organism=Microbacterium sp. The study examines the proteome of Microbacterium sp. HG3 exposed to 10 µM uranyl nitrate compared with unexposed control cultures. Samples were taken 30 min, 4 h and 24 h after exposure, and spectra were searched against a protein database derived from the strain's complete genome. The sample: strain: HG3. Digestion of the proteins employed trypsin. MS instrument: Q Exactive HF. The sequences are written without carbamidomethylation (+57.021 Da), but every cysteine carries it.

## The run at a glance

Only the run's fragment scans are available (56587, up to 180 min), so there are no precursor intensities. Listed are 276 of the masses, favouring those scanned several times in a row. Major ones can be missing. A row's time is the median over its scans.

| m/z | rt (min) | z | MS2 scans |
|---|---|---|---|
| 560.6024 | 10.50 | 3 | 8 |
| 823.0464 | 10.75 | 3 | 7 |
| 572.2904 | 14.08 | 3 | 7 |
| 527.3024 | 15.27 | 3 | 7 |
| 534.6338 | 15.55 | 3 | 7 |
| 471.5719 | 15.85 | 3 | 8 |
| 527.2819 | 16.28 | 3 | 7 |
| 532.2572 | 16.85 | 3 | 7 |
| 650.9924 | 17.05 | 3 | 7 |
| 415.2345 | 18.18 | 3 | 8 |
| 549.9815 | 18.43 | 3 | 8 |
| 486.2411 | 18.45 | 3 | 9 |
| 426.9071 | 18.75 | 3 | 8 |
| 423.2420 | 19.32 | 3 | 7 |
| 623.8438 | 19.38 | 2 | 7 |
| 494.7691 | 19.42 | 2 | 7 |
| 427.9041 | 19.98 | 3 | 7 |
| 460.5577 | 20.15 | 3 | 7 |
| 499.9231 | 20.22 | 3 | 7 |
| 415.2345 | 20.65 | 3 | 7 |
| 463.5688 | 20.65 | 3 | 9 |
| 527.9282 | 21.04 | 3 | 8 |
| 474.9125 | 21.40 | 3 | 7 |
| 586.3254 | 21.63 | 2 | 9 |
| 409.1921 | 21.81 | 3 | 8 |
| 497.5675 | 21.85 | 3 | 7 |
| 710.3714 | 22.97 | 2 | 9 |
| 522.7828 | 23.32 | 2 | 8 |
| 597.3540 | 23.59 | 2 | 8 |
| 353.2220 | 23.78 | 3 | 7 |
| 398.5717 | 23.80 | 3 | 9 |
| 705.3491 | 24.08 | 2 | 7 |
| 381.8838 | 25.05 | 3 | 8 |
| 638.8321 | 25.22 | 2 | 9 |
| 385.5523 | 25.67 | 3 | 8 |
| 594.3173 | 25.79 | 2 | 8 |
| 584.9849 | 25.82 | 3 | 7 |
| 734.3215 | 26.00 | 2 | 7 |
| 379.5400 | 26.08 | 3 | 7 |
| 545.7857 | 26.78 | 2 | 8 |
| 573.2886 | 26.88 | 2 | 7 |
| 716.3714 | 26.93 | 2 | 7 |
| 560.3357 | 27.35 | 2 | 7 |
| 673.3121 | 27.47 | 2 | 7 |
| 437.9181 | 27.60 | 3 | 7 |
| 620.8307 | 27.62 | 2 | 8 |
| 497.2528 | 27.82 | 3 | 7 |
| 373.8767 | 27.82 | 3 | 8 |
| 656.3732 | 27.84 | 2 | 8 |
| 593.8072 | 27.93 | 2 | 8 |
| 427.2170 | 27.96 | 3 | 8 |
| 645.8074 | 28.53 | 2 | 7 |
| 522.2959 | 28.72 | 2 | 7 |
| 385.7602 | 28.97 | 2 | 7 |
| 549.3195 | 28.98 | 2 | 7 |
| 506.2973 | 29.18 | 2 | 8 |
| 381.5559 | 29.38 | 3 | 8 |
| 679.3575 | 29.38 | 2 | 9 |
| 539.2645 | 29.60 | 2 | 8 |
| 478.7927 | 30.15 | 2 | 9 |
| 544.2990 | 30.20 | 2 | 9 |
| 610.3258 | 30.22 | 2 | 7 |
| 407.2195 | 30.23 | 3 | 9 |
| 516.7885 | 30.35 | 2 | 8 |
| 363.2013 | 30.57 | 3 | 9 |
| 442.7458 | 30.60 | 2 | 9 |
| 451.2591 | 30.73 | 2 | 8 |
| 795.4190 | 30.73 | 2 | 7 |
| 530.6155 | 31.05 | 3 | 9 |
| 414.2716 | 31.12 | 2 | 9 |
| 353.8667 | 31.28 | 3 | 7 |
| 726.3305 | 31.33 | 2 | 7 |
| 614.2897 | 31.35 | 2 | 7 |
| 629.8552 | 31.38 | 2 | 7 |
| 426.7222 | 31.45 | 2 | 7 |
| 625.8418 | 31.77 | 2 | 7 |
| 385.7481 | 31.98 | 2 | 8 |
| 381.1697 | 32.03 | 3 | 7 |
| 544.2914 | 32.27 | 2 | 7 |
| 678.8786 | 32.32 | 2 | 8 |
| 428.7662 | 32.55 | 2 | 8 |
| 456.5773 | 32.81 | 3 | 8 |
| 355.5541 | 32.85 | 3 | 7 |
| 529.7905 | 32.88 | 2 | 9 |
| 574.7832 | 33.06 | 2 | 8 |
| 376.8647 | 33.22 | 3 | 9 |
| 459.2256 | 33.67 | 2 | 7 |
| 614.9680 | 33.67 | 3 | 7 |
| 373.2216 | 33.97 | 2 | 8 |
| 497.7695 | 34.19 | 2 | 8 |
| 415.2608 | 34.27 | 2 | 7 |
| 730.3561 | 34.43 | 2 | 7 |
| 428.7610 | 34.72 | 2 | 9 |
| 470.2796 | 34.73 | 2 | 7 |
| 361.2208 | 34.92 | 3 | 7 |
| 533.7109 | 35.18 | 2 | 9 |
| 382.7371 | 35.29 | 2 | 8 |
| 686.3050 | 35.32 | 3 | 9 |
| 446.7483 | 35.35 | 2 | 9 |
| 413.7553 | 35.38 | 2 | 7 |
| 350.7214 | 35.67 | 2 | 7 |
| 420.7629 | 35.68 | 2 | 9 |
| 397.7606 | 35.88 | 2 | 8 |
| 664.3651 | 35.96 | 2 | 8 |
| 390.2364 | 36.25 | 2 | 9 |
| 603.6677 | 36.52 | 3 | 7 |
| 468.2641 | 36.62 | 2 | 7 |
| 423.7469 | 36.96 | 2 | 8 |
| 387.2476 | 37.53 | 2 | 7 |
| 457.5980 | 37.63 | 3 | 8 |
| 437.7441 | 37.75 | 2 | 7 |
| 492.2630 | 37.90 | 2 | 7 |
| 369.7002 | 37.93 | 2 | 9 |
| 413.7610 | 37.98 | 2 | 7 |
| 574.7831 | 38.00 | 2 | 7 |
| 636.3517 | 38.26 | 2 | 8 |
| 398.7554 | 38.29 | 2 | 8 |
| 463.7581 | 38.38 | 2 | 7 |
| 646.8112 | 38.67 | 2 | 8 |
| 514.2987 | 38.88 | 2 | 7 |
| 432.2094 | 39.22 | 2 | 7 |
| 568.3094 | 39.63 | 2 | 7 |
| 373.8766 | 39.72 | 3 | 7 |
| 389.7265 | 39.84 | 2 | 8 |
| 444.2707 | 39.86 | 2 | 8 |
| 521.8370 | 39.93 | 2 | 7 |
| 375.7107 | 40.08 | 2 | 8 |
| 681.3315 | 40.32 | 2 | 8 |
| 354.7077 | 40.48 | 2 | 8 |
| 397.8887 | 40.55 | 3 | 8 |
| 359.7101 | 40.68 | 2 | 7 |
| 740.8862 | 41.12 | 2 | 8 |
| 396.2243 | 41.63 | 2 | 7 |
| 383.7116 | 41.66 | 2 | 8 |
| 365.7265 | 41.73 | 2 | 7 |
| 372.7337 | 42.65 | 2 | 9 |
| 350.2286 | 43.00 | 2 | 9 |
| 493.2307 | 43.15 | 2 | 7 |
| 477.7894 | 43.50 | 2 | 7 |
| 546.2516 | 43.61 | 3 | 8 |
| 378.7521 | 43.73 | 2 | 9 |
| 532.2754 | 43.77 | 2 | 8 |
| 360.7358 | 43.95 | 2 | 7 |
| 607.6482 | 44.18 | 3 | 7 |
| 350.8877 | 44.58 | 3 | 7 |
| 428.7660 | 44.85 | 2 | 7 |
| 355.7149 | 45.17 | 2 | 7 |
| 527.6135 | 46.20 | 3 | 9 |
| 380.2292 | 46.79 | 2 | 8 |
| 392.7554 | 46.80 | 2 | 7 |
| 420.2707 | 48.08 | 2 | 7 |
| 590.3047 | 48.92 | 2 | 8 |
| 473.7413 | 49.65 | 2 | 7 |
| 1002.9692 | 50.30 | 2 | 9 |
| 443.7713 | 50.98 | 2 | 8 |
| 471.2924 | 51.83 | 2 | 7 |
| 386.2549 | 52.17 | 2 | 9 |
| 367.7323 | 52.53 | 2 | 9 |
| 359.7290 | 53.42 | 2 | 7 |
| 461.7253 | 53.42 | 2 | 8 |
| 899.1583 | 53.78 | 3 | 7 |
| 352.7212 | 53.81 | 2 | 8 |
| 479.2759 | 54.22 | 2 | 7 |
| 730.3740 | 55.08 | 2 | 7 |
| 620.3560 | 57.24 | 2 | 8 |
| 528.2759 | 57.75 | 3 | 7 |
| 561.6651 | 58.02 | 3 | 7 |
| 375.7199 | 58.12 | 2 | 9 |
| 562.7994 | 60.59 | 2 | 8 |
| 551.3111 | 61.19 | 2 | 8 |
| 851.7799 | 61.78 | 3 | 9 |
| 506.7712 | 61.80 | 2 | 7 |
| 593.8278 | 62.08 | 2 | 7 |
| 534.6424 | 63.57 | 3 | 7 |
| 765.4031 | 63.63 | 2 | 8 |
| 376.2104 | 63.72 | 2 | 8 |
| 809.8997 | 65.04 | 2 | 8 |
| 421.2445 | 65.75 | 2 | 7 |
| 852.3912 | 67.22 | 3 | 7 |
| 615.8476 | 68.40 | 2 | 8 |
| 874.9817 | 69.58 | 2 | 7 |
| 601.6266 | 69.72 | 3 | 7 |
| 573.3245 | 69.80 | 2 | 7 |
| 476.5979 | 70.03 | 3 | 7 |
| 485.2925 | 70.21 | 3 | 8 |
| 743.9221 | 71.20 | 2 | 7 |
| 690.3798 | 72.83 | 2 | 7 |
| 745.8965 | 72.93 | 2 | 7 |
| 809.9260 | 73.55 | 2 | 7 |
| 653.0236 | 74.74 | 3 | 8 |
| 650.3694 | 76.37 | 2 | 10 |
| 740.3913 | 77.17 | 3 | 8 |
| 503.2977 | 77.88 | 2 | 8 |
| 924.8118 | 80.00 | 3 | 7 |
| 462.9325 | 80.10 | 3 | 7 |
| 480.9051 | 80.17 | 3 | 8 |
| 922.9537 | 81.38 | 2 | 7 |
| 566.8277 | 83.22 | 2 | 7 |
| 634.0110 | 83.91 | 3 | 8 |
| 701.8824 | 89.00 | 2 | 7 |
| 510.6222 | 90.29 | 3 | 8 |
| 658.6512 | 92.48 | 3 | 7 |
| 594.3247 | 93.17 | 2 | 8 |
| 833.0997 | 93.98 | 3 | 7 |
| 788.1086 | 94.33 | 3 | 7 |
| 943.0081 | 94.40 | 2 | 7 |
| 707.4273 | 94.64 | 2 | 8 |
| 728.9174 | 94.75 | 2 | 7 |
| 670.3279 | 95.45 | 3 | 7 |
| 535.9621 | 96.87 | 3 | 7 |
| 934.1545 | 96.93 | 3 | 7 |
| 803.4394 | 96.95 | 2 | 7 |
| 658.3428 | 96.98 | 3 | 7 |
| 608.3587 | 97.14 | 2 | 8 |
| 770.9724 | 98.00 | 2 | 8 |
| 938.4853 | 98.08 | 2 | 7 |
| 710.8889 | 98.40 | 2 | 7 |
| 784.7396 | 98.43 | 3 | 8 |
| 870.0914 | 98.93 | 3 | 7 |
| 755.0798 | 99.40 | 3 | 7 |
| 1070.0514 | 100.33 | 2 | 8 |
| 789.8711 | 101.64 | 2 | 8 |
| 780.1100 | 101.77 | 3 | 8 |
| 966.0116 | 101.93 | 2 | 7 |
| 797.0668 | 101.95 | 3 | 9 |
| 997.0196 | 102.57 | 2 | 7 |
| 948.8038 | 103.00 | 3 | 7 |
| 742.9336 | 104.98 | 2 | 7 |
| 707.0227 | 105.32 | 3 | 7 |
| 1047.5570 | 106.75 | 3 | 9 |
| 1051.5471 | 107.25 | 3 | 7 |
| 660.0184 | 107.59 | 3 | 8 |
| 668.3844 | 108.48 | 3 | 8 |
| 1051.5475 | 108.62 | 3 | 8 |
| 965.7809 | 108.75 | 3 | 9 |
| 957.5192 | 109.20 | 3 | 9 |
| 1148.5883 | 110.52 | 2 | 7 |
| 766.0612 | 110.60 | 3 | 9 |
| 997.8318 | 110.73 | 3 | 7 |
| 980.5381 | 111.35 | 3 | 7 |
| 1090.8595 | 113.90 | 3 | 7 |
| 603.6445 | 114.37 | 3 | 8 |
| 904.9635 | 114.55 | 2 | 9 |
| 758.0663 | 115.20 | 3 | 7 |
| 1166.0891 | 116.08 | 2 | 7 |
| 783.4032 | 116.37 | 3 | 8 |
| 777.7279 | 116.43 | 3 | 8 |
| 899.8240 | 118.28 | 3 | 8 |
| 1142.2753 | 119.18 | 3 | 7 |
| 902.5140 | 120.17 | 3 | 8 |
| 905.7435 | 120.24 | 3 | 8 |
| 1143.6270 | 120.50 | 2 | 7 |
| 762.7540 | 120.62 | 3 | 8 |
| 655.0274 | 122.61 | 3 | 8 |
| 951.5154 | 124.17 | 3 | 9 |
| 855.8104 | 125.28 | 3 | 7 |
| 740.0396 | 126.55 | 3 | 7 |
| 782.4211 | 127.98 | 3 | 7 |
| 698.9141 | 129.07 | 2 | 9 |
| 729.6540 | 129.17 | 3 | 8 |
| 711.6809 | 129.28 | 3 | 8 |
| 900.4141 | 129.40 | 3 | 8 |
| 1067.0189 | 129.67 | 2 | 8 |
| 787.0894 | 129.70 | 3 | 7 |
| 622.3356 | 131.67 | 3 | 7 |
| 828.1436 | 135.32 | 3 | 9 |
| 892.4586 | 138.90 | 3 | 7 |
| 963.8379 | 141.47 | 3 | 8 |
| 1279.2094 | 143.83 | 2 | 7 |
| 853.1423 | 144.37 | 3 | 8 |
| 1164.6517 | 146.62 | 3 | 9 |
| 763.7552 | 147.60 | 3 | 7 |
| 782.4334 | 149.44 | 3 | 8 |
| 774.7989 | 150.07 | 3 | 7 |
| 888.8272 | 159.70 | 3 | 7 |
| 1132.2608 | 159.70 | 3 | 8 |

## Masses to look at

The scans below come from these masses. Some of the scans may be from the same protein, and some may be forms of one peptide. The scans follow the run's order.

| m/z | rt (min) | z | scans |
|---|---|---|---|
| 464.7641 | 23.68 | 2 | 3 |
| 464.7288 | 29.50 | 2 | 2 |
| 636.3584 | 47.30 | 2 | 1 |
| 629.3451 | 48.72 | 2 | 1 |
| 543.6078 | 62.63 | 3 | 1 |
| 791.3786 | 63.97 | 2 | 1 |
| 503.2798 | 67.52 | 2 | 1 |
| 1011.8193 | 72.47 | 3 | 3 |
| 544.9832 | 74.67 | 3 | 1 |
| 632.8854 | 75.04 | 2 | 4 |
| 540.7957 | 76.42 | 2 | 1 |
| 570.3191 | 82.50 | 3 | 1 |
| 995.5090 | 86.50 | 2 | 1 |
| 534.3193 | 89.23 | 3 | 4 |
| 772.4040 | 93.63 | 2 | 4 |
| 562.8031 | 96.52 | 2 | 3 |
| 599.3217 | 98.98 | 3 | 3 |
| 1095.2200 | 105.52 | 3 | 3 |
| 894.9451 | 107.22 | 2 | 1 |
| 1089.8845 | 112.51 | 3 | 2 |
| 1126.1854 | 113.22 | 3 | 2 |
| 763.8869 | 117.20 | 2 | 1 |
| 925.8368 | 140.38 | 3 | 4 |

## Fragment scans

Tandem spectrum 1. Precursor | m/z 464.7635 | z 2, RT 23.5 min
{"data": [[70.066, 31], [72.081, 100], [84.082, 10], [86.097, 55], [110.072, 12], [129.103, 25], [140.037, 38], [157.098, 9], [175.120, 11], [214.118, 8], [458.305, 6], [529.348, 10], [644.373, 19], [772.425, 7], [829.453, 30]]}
Candidate peptides:
1. VGGADAIAVR	99%
Protein: Dihydrolipoamide acetyltransferase component of pyruvate dehydrogenase complex (MLI01_19820, A0A4Y4BAF7, Microbacterium maritypicum)
Fragment ions: 175.12 -> y1; 458.31 -> y4; 529.35 -> y5; 644.37 -> y6; 772.43 -> y8; 829.45 -> y9; 157.10 -> b2; 214.12 -> b3; 129.10 -> a2; 72.08 -> Imm-V; 86.10 -> Imm-L/I

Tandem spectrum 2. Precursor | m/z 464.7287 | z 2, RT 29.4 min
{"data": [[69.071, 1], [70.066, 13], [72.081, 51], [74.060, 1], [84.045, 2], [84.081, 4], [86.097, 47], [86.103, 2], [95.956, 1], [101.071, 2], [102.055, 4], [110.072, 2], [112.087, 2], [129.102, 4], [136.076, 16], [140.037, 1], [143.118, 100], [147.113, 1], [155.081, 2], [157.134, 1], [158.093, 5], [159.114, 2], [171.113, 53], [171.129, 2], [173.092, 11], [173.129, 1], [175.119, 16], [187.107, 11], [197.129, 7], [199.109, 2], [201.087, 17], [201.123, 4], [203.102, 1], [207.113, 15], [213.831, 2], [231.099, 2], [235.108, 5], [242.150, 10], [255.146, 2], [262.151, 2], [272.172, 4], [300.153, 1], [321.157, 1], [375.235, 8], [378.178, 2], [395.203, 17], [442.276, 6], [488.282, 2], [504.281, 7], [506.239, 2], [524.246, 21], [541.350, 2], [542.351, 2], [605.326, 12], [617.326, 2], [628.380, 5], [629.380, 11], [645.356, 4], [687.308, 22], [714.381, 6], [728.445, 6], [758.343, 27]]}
Candidate peptides:
1. GLAYEGYR	99%
Protein: Isoleucine--tRNA ligase (ileS, A0ACD4BAE7, Microbacterium maritypicum)
Fragment ions: 175.12 -> y1; 395.20 -> y3; 524.25 -> y4; 687.31 -> y5; 758.34 -> y6; 171.11 -> b2; 242.15 -> b3; 158.09 -> y1-17; 321.16 -> y2-17; 378.18 -> y3-17; 506.24 -> y4-18; 143.12 -> a2; 207.11 -> internal-AY-28; 235.11 -> internal-AY; 84.05 -> Imm-E-18; 86.10 -> Imm-L/I; 102.06 -> Imm-E; 112.09 -> Imm-R-17; 136.08 -> Imm-Y

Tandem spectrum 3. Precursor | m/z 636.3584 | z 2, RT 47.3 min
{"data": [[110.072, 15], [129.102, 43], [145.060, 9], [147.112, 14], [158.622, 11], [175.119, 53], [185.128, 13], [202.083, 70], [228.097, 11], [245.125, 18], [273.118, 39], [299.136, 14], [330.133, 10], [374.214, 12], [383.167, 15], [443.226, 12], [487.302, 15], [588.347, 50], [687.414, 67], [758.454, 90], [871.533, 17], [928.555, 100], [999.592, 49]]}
Candidate peptides:
1. SGGAAGLAVTIAQR	99%
Protein: Sugar-binding transcriptional regulator (NMQ05_07525, A0ACD4B9P1, Microbacterium maritypicum)
Fragment ions: 175.12 -> y1; 374.21 -> y3; 487.30 -> y4; 588.35 -> y5; 687.41 -> y6; 758.45 -> y7; 871.53 -> y8; 928.56 -> y9; 999.59 -> y10; 145.06 -> b2; 202.08 -> b3; 273.12 -> b4; 383.17 -> b6-18; 245.13 -> a4; 185.13 -> internal-LA

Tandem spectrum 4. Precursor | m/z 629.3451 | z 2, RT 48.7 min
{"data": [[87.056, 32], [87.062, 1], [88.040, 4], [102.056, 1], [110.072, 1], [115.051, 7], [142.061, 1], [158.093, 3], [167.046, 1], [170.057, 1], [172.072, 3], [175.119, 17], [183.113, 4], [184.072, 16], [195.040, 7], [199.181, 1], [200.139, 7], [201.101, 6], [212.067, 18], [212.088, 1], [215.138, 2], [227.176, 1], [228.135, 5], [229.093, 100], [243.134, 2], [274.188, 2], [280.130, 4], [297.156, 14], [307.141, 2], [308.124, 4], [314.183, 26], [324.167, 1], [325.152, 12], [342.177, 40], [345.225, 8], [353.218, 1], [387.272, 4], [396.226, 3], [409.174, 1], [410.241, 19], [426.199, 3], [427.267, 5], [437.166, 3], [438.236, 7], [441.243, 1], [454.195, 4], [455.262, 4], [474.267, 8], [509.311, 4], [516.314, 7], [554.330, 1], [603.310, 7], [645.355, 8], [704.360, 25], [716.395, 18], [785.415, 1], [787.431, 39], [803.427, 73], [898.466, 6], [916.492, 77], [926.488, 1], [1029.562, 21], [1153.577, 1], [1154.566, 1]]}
Candidate peptides:
1. GGNLIVTEEGIR	99%
Protein: a variant or close relative of Isoleucine--tRNA ligase (ileS, A0ACD4BAE7, Microbacterium maritypicum)
Fragment ions: 175.12 -> y1; 345.23 -> y3; 474.27 -> y4; 603.31 -> y5; 704.36 -> y6; 803.43 -> y7; 115.05 -> b2; 229.09 -> b3; 342.18 -> b4; 455.26 -> b5; 554.33 -> b6; 158.09 -> y1-17; 785.42 -> y7-18; 212.07 -> b3-17; 324.17 -> b4-18; 325.15 -> b4-17; 438.24 -> b5-17; 87.06 -> a2; 201.10 -> a3; 314.18 -> a4; 427.27 -> a5; 172.07 -> internal-GN; 199.18 -> internal-LI-28; 200.14 -> internal-NL-28; 227.18 -> internal-LI; 228.14 -> internal-NL; 102.06 -> Imm-E
Probably mixed in: NNLEAAEEIVR/2 at m/z 629.32, with 274.19 -> y2; 387.27 -> y3; 516.31 -> y4; 645.36 -> y5; 716.40 -> y6; 787.43 -> y7; 1029.56 -> y9

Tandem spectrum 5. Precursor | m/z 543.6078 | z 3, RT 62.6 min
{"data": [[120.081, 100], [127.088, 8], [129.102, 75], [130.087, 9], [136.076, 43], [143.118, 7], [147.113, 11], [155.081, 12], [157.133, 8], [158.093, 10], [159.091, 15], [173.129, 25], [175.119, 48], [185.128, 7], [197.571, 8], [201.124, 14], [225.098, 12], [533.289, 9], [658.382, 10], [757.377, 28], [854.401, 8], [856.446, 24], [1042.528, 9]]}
Candidate peptides:
1. LSPGTMWVSHVMQR	90%
Fragment ions: 175.12 -> y1; 533.29 -> y4; 757.38 -> y6; 856.45 -> y7; 1042.53 -> y8; 201.12 -> b2; 158.09 -> y1-17; 173.13 -> a2; 159.09 -> Imm-W

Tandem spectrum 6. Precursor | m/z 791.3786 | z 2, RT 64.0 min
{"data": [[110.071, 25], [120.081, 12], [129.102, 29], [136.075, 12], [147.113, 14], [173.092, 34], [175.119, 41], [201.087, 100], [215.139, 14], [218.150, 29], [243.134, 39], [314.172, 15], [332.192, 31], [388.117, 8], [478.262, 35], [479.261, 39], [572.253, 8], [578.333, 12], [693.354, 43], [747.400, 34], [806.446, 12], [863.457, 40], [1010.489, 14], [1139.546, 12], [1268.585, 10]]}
Candidate peptides:
1. AEIEEM(ox)GIDVFNAK	99%
Protein: Isoleucine--tRNA ligase (ileS, A0ACD4BAE7, Microbacterium maritypicum)
Fragment ions: 147.11 -> y1; 218.15 -> y2; 332.19 -> y3; 479.26 -> y4; 578.33 -> y5; 693.35 -> y6; 806.45 -> y7; 863.46 -> y8; 1010.49 -> y9; 1139.55 -> y10; 1268.59 -> y11; 201.09 -> b2; 314.17 -> b3; 572.25 -> b5; 129.10 -> y1-18; 173.09 -> a2; 215.14 -> internal-EI-28; 243.13 -> internal-EI; 120.08 -> Imm-F

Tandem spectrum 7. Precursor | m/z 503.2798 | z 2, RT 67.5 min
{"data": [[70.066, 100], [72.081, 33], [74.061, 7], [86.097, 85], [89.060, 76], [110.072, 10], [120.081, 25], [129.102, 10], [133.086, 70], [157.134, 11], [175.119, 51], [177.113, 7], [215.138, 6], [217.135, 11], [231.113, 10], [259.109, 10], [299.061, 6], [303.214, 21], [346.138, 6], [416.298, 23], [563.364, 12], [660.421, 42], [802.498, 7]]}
Candidate peptides:
1. (pyro)-QFSPFLKR	99%
Fragment ions: 175.12 -> y1; 303.21 -> y2; 416.30 -> y3; 563.36 -> y4; 660.42 -> y5; 259.11 -> b2; 346.14 -> b3; 231.11 -> a2; 70.07 -> Imm-P; 86.10 -> Imm-L/I; 120.08 -> Imm-F

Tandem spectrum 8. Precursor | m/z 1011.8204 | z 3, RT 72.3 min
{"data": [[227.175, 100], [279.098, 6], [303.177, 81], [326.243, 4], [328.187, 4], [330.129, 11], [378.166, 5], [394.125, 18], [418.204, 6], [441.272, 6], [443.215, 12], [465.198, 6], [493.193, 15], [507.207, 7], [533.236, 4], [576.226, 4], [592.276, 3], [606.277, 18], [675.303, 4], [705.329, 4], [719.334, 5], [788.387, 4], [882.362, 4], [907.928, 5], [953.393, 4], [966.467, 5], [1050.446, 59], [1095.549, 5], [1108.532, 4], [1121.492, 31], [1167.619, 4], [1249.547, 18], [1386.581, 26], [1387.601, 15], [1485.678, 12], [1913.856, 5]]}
Candidate peptides:
1. ILVDDYVTVSDGTGIVHQAPAYGEDDQR	99%
Protein: Isoleucine--tRNA ligase (ileS, A0ACD4BAE7, Microbacterium maritypicum)
Fragment ions: 303.18 -> y2; 418.20 -> y3; 533.24 -> y4; 882.36 -> y7; 953.39 -> y8; 1050.45 -> y9; 1121.49 -> y10; 1249.55 -> y11; 1386.58 -> y12; 1485.68 -> y13; 1108.53 -> y21^2; 227.18 -> b2; 326.24 -> b3; 441.27 -> b4; 279.10 -> internal-DY; 328.19 -> internal-LVD; 330.13 -> internal-VDD; 378.17 -> internal-DYV; 394.13 -> internal-DDY; 443.22 -> internal-LVDD; 493.19 -> internal-VDDY

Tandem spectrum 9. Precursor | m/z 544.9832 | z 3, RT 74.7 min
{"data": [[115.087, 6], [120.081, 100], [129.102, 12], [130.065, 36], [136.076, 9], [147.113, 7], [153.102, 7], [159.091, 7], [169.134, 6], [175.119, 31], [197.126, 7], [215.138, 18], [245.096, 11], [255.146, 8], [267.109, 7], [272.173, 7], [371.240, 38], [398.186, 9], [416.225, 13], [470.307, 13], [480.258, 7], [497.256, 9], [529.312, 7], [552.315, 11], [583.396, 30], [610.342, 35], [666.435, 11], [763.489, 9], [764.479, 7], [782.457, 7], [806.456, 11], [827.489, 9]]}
Candidate peptides:
1. M(ox)LHVLPVPM(ox)IVVPR	99%
Fragment ions: 175.12 -> y1; 272.17 -> y2; 371.24 -> y3; 470.31 -> y4; 583.40 -> y5; 827.49 -> y7; 398.19 -> b3; 497.26 -> b4; 610.34 -> b5; 806.46 -> b7; 255.15 -> y2-17; 666.44 -> y6-64; 763.49 -> y7-64

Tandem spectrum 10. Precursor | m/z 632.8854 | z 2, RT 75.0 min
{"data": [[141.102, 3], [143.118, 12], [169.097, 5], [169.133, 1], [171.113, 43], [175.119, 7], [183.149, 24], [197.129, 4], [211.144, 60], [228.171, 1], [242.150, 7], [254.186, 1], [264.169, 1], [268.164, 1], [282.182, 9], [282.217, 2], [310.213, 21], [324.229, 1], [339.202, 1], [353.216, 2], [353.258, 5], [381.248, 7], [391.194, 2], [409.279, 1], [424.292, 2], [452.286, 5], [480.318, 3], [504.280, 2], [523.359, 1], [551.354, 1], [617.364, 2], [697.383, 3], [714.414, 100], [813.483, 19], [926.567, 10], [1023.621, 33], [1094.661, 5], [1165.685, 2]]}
Candidate peptides:
1. VAAPLVPLISER	99%
Protein: a variant or close relative of Isoleucine--tRNA ligase (ileS, A0ACD4BAE7, Microbacterium maritypicum)
Fragment ions: 175.12 -> y1; 391.19 -> y3; 504.28 -> y4; 617.36 -> y5; 714.41 -> y6; 813.48 -> y7; 926.57 -> y8; 1023.62 -> y9; 1094.66 -> y10; 1165.69 -> y11; 171.11 -> b2; 242.15 -> b3; 339.20 -> b4; 452.29 -> b5; 551.35 -> b6; 697.38 -> y6-17; 143.12 -> a2; 424.29 -> a5; 523.36 -> a6; 141.10 -> internal-AP-28; 169.10 -> internal-AP; 169.13 -> internal-VP-28; 183.15 -> internal-PL-28; 197.13 -> internal-VP; 211.14 -> internal-PL; 282.18 -> internal-APL; 310.21 -> internal-PLV; 324.23 -> internal-PLI; 353.22 -> internal-AAPL; 381.25 -> internal-APLV

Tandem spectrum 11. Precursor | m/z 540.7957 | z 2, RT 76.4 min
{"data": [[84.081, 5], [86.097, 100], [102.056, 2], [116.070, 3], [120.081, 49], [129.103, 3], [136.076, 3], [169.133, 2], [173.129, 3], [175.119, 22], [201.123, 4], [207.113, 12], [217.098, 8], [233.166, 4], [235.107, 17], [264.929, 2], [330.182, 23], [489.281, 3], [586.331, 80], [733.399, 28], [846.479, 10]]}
Candidate peptides:
1. FSIFPGSGLR	99%
Protein: ATP-dependent RNA helicase HrpA (hrpA, A0ACD4B3C7, Microbacterium maritypicum)
Fragment ions: 175.12 -> y1; 489.28 -> y5; 586.33 -> y6; 733.40 -> y7; 846.48 -> y8; 235.11 -> b2; 217.10 -> b2-18; 330.18 -> b3-18; 207.11 -> a2; 173.13 -> internal-SI-28; 201.12 -> internal-SI; 86.10 -> Imm-L/I; 120.08 -> Imm-F

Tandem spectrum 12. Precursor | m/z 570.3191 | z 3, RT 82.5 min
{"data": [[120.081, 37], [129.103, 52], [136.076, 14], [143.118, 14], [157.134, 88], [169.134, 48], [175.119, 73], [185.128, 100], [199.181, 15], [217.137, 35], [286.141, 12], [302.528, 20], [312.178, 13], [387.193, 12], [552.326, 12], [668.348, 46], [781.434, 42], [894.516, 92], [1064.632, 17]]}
Candidate peptides:
1. IALMTDGILLNEIHR	99%
Protein: ATP-dependent RNA helicase HrpA (hrpA, A0ACD4B3C7, Microbacterium maritypicum)
Fragment ions: 175.12 -> y1; 312.18 -> y2; 668.35 -> y5; 781.43 -> y6; 894.52 -> y7; 1064.63 -> y9; 185.13 -> b2; 157.13 -> a2; 286.14 -> internal-DGI

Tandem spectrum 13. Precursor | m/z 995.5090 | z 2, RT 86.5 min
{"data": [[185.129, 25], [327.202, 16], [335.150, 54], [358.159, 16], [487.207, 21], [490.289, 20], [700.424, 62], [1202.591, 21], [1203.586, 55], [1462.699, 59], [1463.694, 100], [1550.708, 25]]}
Candidate peptides:
1. LALAASPYPSAAALIEDCR via the M+1 peak	60%
2. another sequence or form	40%
Protein: ATP-dependent RNA helicase HrpA (hrpA, A0ACD4B3C7, Microbacterium maritypicum), if the peptide is right
Fragment ions: 335.15 -> y2; 1202.59 -> y11; 1462.70 -> y13; 185.13 -> b2; 327.20 -> internal-ALAA; 358.16 -> internal-IED; 1203.59 -> y11 13C; 1463.69 -> y13 13C

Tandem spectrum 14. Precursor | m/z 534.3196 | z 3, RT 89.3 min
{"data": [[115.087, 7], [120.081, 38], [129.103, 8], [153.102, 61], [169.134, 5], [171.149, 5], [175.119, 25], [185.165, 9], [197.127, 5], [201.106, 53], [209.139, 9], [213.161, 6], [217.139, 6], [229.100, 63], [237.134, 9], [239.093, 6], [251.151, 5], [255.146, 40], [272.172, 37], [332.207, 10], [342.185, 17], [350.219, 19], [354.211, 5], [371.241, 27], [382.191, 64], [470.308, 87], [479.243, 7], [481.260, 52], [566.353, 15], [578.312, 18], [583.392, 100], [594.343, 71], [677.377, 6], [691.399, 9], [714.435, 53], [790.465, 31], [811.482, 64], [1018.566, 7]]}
Relative to scan 9, the neutral mass is about 31.99 Da lighter. The peaks in common include that scan's y1, y2, y3, y4 and y5.
Candidate peptides:
1. MLHVLPVPMIVVPR	99%
Fragment ions: 175.12 -> y1; 272.17 -> y2; 371.24 -> y3; 470.31 -> y4; 583.39 -> y5; 714.44 -> y6; 811.48 -> y7; 382.19 -> b3; 481.26 -> b4; 594.34 -> b5; 691.40 -> b6; 790.47 -> b7; 1018.57 -> b9; 255.15 -> y2-17; 354.21 -> y3-17; 217.14 -> a2; 566.35 -> a5; 169.13 -> internal-PV-28; 185.17 -> internal-VL-28; 197.13 -> internal-PV; 201.11 -> internal-PM-28; 209.14 -> internal-HV-28; 213.16 -> internal-VL; 229.10 -> internal-PM; 237.13 -> internal-HV; 251.15 -> internal-LH; 342.19 -> internal-PMI; 350.22 -> internal-LHV

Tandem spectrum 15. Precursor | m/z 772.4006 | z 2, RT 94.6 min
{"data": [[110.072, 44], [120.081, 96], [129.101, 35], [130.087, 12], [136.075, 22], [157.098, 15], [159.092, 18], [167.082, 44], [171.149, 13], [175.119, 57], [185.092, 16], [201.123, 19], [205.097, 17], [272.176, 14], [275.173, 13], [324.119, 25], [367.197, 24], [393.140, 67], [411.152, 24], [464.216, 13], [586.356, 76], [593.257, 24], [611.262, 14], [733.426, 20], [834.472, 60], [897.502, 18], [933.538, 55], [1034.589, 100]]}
Candidate peptides:
1. (pyro)-QDPSVTVTFPLTGAK	99%
Protein: Isoleucine--tRNA ligase (ileS, A0ACD4BAE7, Microbacterium maritypicum)
Fragment ions: 275.17 -> y3; 586.36 -> y6; 733.43 -> y7; 834.47 -> y8; 933.54 -> y9; 1034.59 -> y10; 324.12 -> b3; 411.15 -> b4; 611.26 -> b6; 129.10 -> y1-18; 130.09 -> y1-17; 201.12 -> y2-17; 393.14 -> b4-18; 593.26 -> b6-18; 157.10 -> internal-PS-28; 167.08 -> internal-PS-18; 185.09 -> internal-PS; 120.08 -> Imm-F

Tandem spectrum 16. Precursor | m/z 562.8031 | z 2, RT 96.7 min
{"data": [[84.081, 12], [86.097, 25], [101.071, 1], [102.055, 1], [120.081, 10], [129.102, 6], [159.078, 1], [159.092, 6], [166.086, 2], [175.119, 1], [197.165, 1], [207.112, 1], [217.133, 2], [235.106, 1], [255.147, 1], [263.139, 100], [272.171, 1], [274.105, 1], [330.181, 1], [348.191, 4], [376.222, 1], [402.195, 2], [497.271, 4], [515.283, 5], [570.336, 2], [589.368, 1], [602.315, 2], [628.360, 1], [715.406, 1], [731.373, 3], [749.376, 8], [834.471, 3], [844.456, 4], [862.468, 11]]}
Candidate peptides:
1. TGDKLSFLPF	99%
Protein: Dihydrolipoamide acetyltransferase component of pyruvate dehydrogenase complex (MLI01_19820, A0A4Y4BAF7, Microbacterium maritypicum)
Fragment ions: 166.09 -> y1; 263.14 -> y2; 376.22 -> y3; 159.08 -> b2; 274.11 -> b3; 402.20 -> b4; 515.28 -> b5; 602.32 -> b6; 749.38 -> b7; 862.47 -> b8; 834.47 -> y7-17; 497.27 -> b5-18; 731.37 -> b7-18; 844.46 -> b8-18; 207.11 -> internal-SF-28; 235.11 -> internal-SF; 330.18 -> internal-LSF-18; 348.19 -> internal-LSF; 84.08 -> Imm-K-17; 86.10 -> Imm-L/I; 120.08 -> Imm-F

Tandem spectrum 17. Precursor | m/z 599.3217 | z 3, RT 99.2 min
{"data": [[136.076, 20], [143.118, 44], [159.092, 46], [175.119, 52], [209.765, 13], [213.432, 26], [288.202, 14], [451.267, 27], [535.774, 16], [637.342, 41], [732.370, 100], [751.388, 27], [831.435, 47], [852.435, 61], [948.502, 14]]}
Candidate peptides:
1. LRDFAEVLTNWYIR	99%
Protein: Isoleucine--tRNA ligase (ileS, A0ACD4BAE7, Microbacterium maritypicum)
Fragment ions: 175.12 -> y1; 288.20 -> y2; 451.27 -> y3; 637.34 -> y4; 751.39 -> y5; 852.44 -> y6; 732.37 -> b6; 831.44 -> b7; 948.50 -> y7-17; 136.08 -> Imm-Y; 159.09 -> Imm-W

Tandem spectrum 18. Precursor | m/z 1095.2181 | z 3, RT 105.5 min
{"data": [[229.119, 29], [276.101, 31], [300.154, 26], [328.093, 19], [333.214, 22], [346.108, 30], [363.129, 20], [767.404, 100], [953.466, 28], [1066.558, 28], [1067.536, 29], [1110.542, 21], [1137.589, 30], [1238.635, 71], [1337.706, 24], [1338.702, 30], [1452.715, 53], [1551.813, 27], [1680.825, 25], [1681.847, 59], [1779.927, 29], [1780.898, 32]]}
Candidate peptides:
1. AVESM(ox)QQTAQLTTVVEVDVTALADYRDSVK	90%
Protein: Dihydrolipoamide acetyltransferase component of pyruvate dehydrogenase complex (MLI01_19820, A0A4Y4BAF7, Microbacterium maritypicum)
Fragment ions: 333.21 -> y3; 767.40 -> y6; 953.47 -> y8; 1066.56 -> y9; 1137.59 -> y10; 1238.64 -> y11; 1337.71 -> y12; 1452.72 -> y13; 1551.81 -> y14; 1680.83 -> y15; 1779.93 -> y16; 300.15 -> b3; 229.12 -> internal-VE; 276.10 -> internal-M(ox)Q; 1338.70 -> y12 13C

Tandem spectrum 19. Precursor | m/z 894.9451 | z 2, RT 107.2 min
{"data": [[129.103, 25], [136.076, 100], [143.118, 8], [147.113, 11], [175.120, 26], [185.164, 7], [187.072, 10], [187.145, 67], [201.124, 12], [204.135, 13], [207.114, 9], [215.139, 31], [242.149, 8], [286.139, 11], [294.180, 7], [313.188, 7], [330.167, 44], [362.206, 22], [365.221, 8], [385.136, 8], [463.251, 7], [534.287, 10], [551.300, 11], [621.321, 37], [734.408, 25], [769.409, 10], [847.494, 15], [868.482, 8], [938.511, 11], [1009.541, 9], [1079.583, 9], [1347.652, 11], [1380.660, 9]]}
Candidate peptides:
1. TLDLGYM(ox)ESVLWAFK	90%
Protein: Isoleucine--tRNA ligase (ileS, A0ACD4BAE7, Microbacterium maritypicum)
Fragment ions: 147.11 -> y1; 294.18 -> y2; 365.22 -> y3; 551.30 -> y4; 215.14 -> b2; 330.17 -> b3; 129.10 -> y1-18; 187.15 -> a2; 286.14 -> internal-DLG; 136.08 -> Imm-Y

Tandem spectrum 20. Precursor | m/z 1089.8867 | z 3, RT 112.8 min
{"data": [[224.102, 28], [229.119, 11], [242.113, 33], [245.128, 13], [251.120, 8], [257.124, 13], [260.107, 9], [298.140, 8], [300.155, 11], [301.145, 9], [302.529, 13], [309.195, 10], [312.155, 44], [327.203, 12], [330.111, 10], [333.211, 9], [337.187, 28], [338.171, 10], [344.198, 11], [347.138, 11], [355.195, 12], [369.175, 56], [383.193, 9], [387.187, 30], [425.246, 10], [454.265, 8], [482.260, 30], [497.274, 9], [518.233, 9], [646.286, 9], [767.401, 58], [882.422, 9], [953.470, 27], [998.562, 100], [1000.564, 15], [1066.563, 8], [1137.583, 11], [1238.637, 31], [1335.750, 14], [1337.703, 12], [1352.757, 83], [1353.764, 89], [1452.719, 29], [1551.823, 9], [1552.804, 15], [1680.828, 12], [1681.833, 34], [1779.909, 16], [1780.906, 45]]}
Relative to scan 18, the neutral mass is about 15.99 Da lighter. Recurring here: that scan's y9, y10, y11, y12, y13, y14, y15 and y16.
Candidate peptides:
1. AVESMQQTAQLTTVVEVDVTALADYRDSVK	99%
Protein: Dihydrolipoamide acetyltransferase component of pyruvate dehydrogenase complex (MLI01_19820, A0A4Y4BAF7, Microbacterium maritypicum)
Fragment ions: 333.21 -> y3; 767.40 -> y6; 882.42 -> y7; 953.47 -> y8; 1066.56 -> y9; 1137.58 -> y10; 1238.64 -> y11; 1337.70 -> y12; 1452.72 -> y13; 1551.82 -> y14; 1680.83 -> y15; 1779.91 -> y16; 300.16 -> b3; 387.19 -> b4; 518.23 -> b5; 646.29 -> b6; 369.18 -> b4-18; 347.14 -> internal-SMQ

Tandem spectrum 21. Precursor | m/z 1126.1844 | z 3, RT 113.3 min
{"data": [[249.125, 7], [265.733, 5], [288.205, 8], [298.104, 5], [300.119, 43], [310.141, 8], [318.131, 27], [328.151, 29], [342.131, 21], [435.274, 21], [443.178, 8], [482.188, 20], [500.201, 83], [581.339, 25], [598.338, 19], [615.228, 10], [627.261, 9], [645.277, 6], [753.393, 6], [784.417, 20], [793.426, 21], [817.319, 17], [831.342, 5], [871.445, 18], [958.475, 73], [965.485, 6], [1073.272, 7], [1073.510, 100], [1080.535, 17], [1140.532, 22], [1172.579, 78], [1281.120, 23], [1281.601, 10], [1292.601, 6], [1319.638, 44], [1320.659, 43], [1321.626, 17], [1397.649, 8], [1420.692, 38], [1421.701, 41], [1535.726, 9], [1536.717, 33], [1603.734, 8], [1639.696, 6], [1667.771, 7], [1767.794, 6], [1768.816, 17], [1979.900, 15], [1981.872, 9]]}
Candidate peptides:
1. TTDPETGDPVLRDPDTMDTFVDSSWYFLR	99%
Fragment ions: 288.21 -> y2; 435.27 -> y3; 598.34 -> y4; 784.42 -> y5; 871.45 -> y6; 958.48 -> y7; 1073.51 -> y8; 1172.58 -> y9; 1319.64 -> y10; 1420.69 -> y11; 1535.73 -> y12; 1767.79 -> y14; 1979.90 -> y16; 318.13 -> b3; 645.28 -> b6; 817.32 -> b8; 1397.65 -> b13; 300.12 -> b3-18; 627.26 -> b6-18; 249.13 -> internal-TF; 310.14 -> internal-PET-18; 328.15 -> internal-PET; 342.13 -> internal-DPE; 443.18 -> internal-TDPE; 500.20 -> internal-PETGD; 581.34 -> internal-PVLRD; 1421.70 -> y11 13C

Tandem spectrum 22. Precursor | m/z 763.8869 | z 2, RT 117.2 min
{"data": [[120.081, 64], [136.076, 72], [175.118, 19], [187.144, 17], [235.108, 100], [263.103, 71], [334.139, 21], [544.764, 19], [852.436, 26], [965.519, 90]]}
Candidate peptides:
1. DFAEVLTNWYIR	90%
Protein: Isoleucine--tRNA ligase (ileS, A0ACD4BAE7, Microbacterium maritypicum)
Fragment ions: 175.12 -> y1; 852.44 -> y6; 965.52 -> y7; 263.10 -> b2; 334.14 -> b3; 235.11 -> a2; 120.08 -> Imm-F; 136.08 -> Imm-Y

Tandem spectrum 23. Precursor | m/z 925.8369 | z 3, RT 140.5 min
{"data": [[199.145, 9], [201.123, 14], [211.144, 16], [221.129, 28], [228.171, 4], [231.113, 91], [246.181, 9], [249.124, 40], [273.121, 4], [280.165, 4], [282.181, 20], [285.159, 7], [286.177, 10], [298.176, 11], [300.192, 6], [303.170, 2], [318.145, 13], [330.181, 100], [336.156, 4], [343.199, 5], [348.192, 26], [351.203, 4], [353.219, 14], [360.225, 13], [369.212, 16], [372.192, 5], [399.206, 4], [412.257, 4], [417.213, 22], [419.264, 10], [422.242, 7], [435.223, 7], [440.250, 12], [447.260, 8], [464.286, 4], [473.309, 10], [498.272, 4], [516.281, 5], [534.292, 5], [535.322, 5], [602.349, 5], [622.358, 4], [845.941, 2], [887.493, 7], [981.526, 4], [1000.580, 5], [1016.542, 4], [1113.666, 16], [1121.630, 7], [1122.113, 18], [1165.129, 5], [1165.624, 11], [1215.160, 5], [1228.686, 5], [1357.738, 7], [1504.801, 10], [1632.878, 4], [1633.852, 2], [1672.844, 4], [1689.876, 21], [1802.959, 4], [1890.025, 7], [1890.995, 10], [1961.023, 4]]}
Candidate peptides:
1. FTVVSPLAASLGQFEDILREELNVK	99%
Protein: Isoleucine--tRNA ligase (ileS, A0ACD4BAE7, Microbacterium maritypicum)
Fragment ions: 246.18 -> y2; 360.23 -> y3; 473.31 -> y4; 602.35 -> y5; 887.49 -> y7; 1000.58 -> y8; 1113.67 -> y9; 1228.69 -> y10; 1357.74 -> y11; 1504.80 -> y12; 1632.88 -> y13; 1689.88 -> y14; 1802.96 -> y15; 1890.03 -> y16; 1961.02 -> y17; 1016.54 -> y18^2; 1165.13 -> y21^2; 249.12 -> b2; 348.19 -> b3; 447.26 -> b4; 534.29 -> b5; 228.17 -> y2-18; 343.20 -> y3-17; 1672.84 -> y14-17; 231.11 -> b2-18; 330.18 -> b3-18; 516.28 -> b5-18; 221.13 -> a2; 419.26 -> a4; 199.15 -> internal-VV; 201.12 -> internal-TV; 211.14 -> internal-PL; 280.17 -> internal-SPL-18; 282.18 -> internal-PLA; 286.18 -> internal-VVS; 298.18 -> internal-SPL; 300.19 -> internal-TVV; 353.22 -> internal-PLAA; 369.21 -> internal-SPLA; 440.25 -> internal-PLAAS; 1165.62 -> y21^2 13C

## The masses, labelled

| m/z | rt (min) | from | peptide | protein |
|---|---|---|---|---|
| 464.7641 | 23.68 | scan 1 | VGGADAIAVR | Dihydrolipoamide acetyltransferase component of pyruvate dehydrogenase complex (A0A4Y4BAF7) |
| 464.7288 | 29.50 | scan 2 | GLAYEGYR | ileS |
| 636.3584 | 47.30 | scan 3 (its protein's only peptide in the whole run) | SGGAAGLAVTIAQR | Sugar-binding transcriptional regulator (A0ACD4B9P1) (rests on one peptide) |
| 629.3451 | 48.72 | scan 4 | GGNLIVTEEGIR | a variant or close relative of ileS |
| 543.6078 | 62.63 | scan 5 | LSPGTMWVSHVMQR | - |
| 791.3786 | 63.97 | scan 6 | AEIEEM(ox)GIDVFNAK | ileS |
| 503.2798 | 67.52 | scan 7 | (pyro)-QFSPFLKR | - |
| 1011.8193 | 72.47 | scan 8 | ILVDDYVTVSDGTGIVHQAPAYGEDDQR | ileS |
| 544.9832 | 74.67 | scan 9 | M(ox)LHVLPVPM(ox)IVVPR | - |
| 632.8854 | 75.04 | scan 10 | VAAPLVPLISER | a variant or close relative of ileS |
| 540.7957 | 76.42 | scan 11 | FSIFPGSGLR | hrpA |
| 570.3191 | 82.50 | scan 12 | IALMTDGILLNEIHR | hrpA |
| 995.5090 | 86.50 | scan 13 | LALAASPYPSAAALIEDCR via the M+1 peak (uncertain) | hrpA, if the peptide is right |
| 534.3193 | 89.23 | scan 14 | MLHVLPVPMIVVPR | - |
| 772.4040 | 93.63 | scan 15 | (pyro)-QDPSVTVTFPLTGAK | ileS |
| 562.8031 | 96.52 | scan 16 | TGDKLSFLPF | Dihydrolipoamide acetyltransferase component of pyruvate dehydrogenase complex (A0A4Y4BAF7) |
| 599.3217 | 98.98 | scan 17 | LRDFAEVLTNWYIR | ileS |
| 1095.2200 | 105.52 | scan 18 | AVESM(ox)QQTAQLTTVVEVDVTALADYRDSVK | Dihydrolipoamide acetyltransferase component of pyruvate dehydrogenase complex (A0A4Y4BAF7) |
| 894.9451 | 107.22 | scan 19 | TLDLGYM(ox)ESVLWAFK | ileS |
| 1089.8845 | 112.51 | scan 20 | AVESMQQTAQLTTVVEVDVTALADYRDSVK | Dihydrolipoamide acetyltransferase component of pyruvate dehydrogenase complex (A0A4Y4BAF7) |
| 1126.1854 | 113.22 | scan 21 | TTDPETGDPVLRDPDTMDTFVDSSWYFLR | - |
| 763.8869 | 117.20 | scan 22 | DFAEVLTNWYIR | ileS |
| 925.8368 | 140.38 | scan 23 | FTVVSPLAASLGQFEDILREELNVK | ileS |

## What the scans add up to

- Scans 1, 16, 18 and 20: 3 peptides of Dihydrolipoamide acetyltransferase component of pyruvate dehydrogenase complex (MLI01_19820, A0A4Y4BAF7, Microbacterium maritypicum). These scans cover residues 370-399, 406-415 and 538-547 of its 588 residues.
- Scans 2, 4, 6, 8, 10, 15, 17, 19, 22 and 23: 10 peptides of Isoleucine--tRNA ligase (ileS, A0ACD4BAE7, Microbacterium maritypicum) or of its close relatives.
- Scans 11 and 12: 2 peptides of ATP-dependent RNA helicase HrpA (hrpA, A0ACD4B3C7, Microbacterium maritypicum). These scans cover residues 102-116 and 630-639 of its 1316 residues. Scan 13 may belong here too.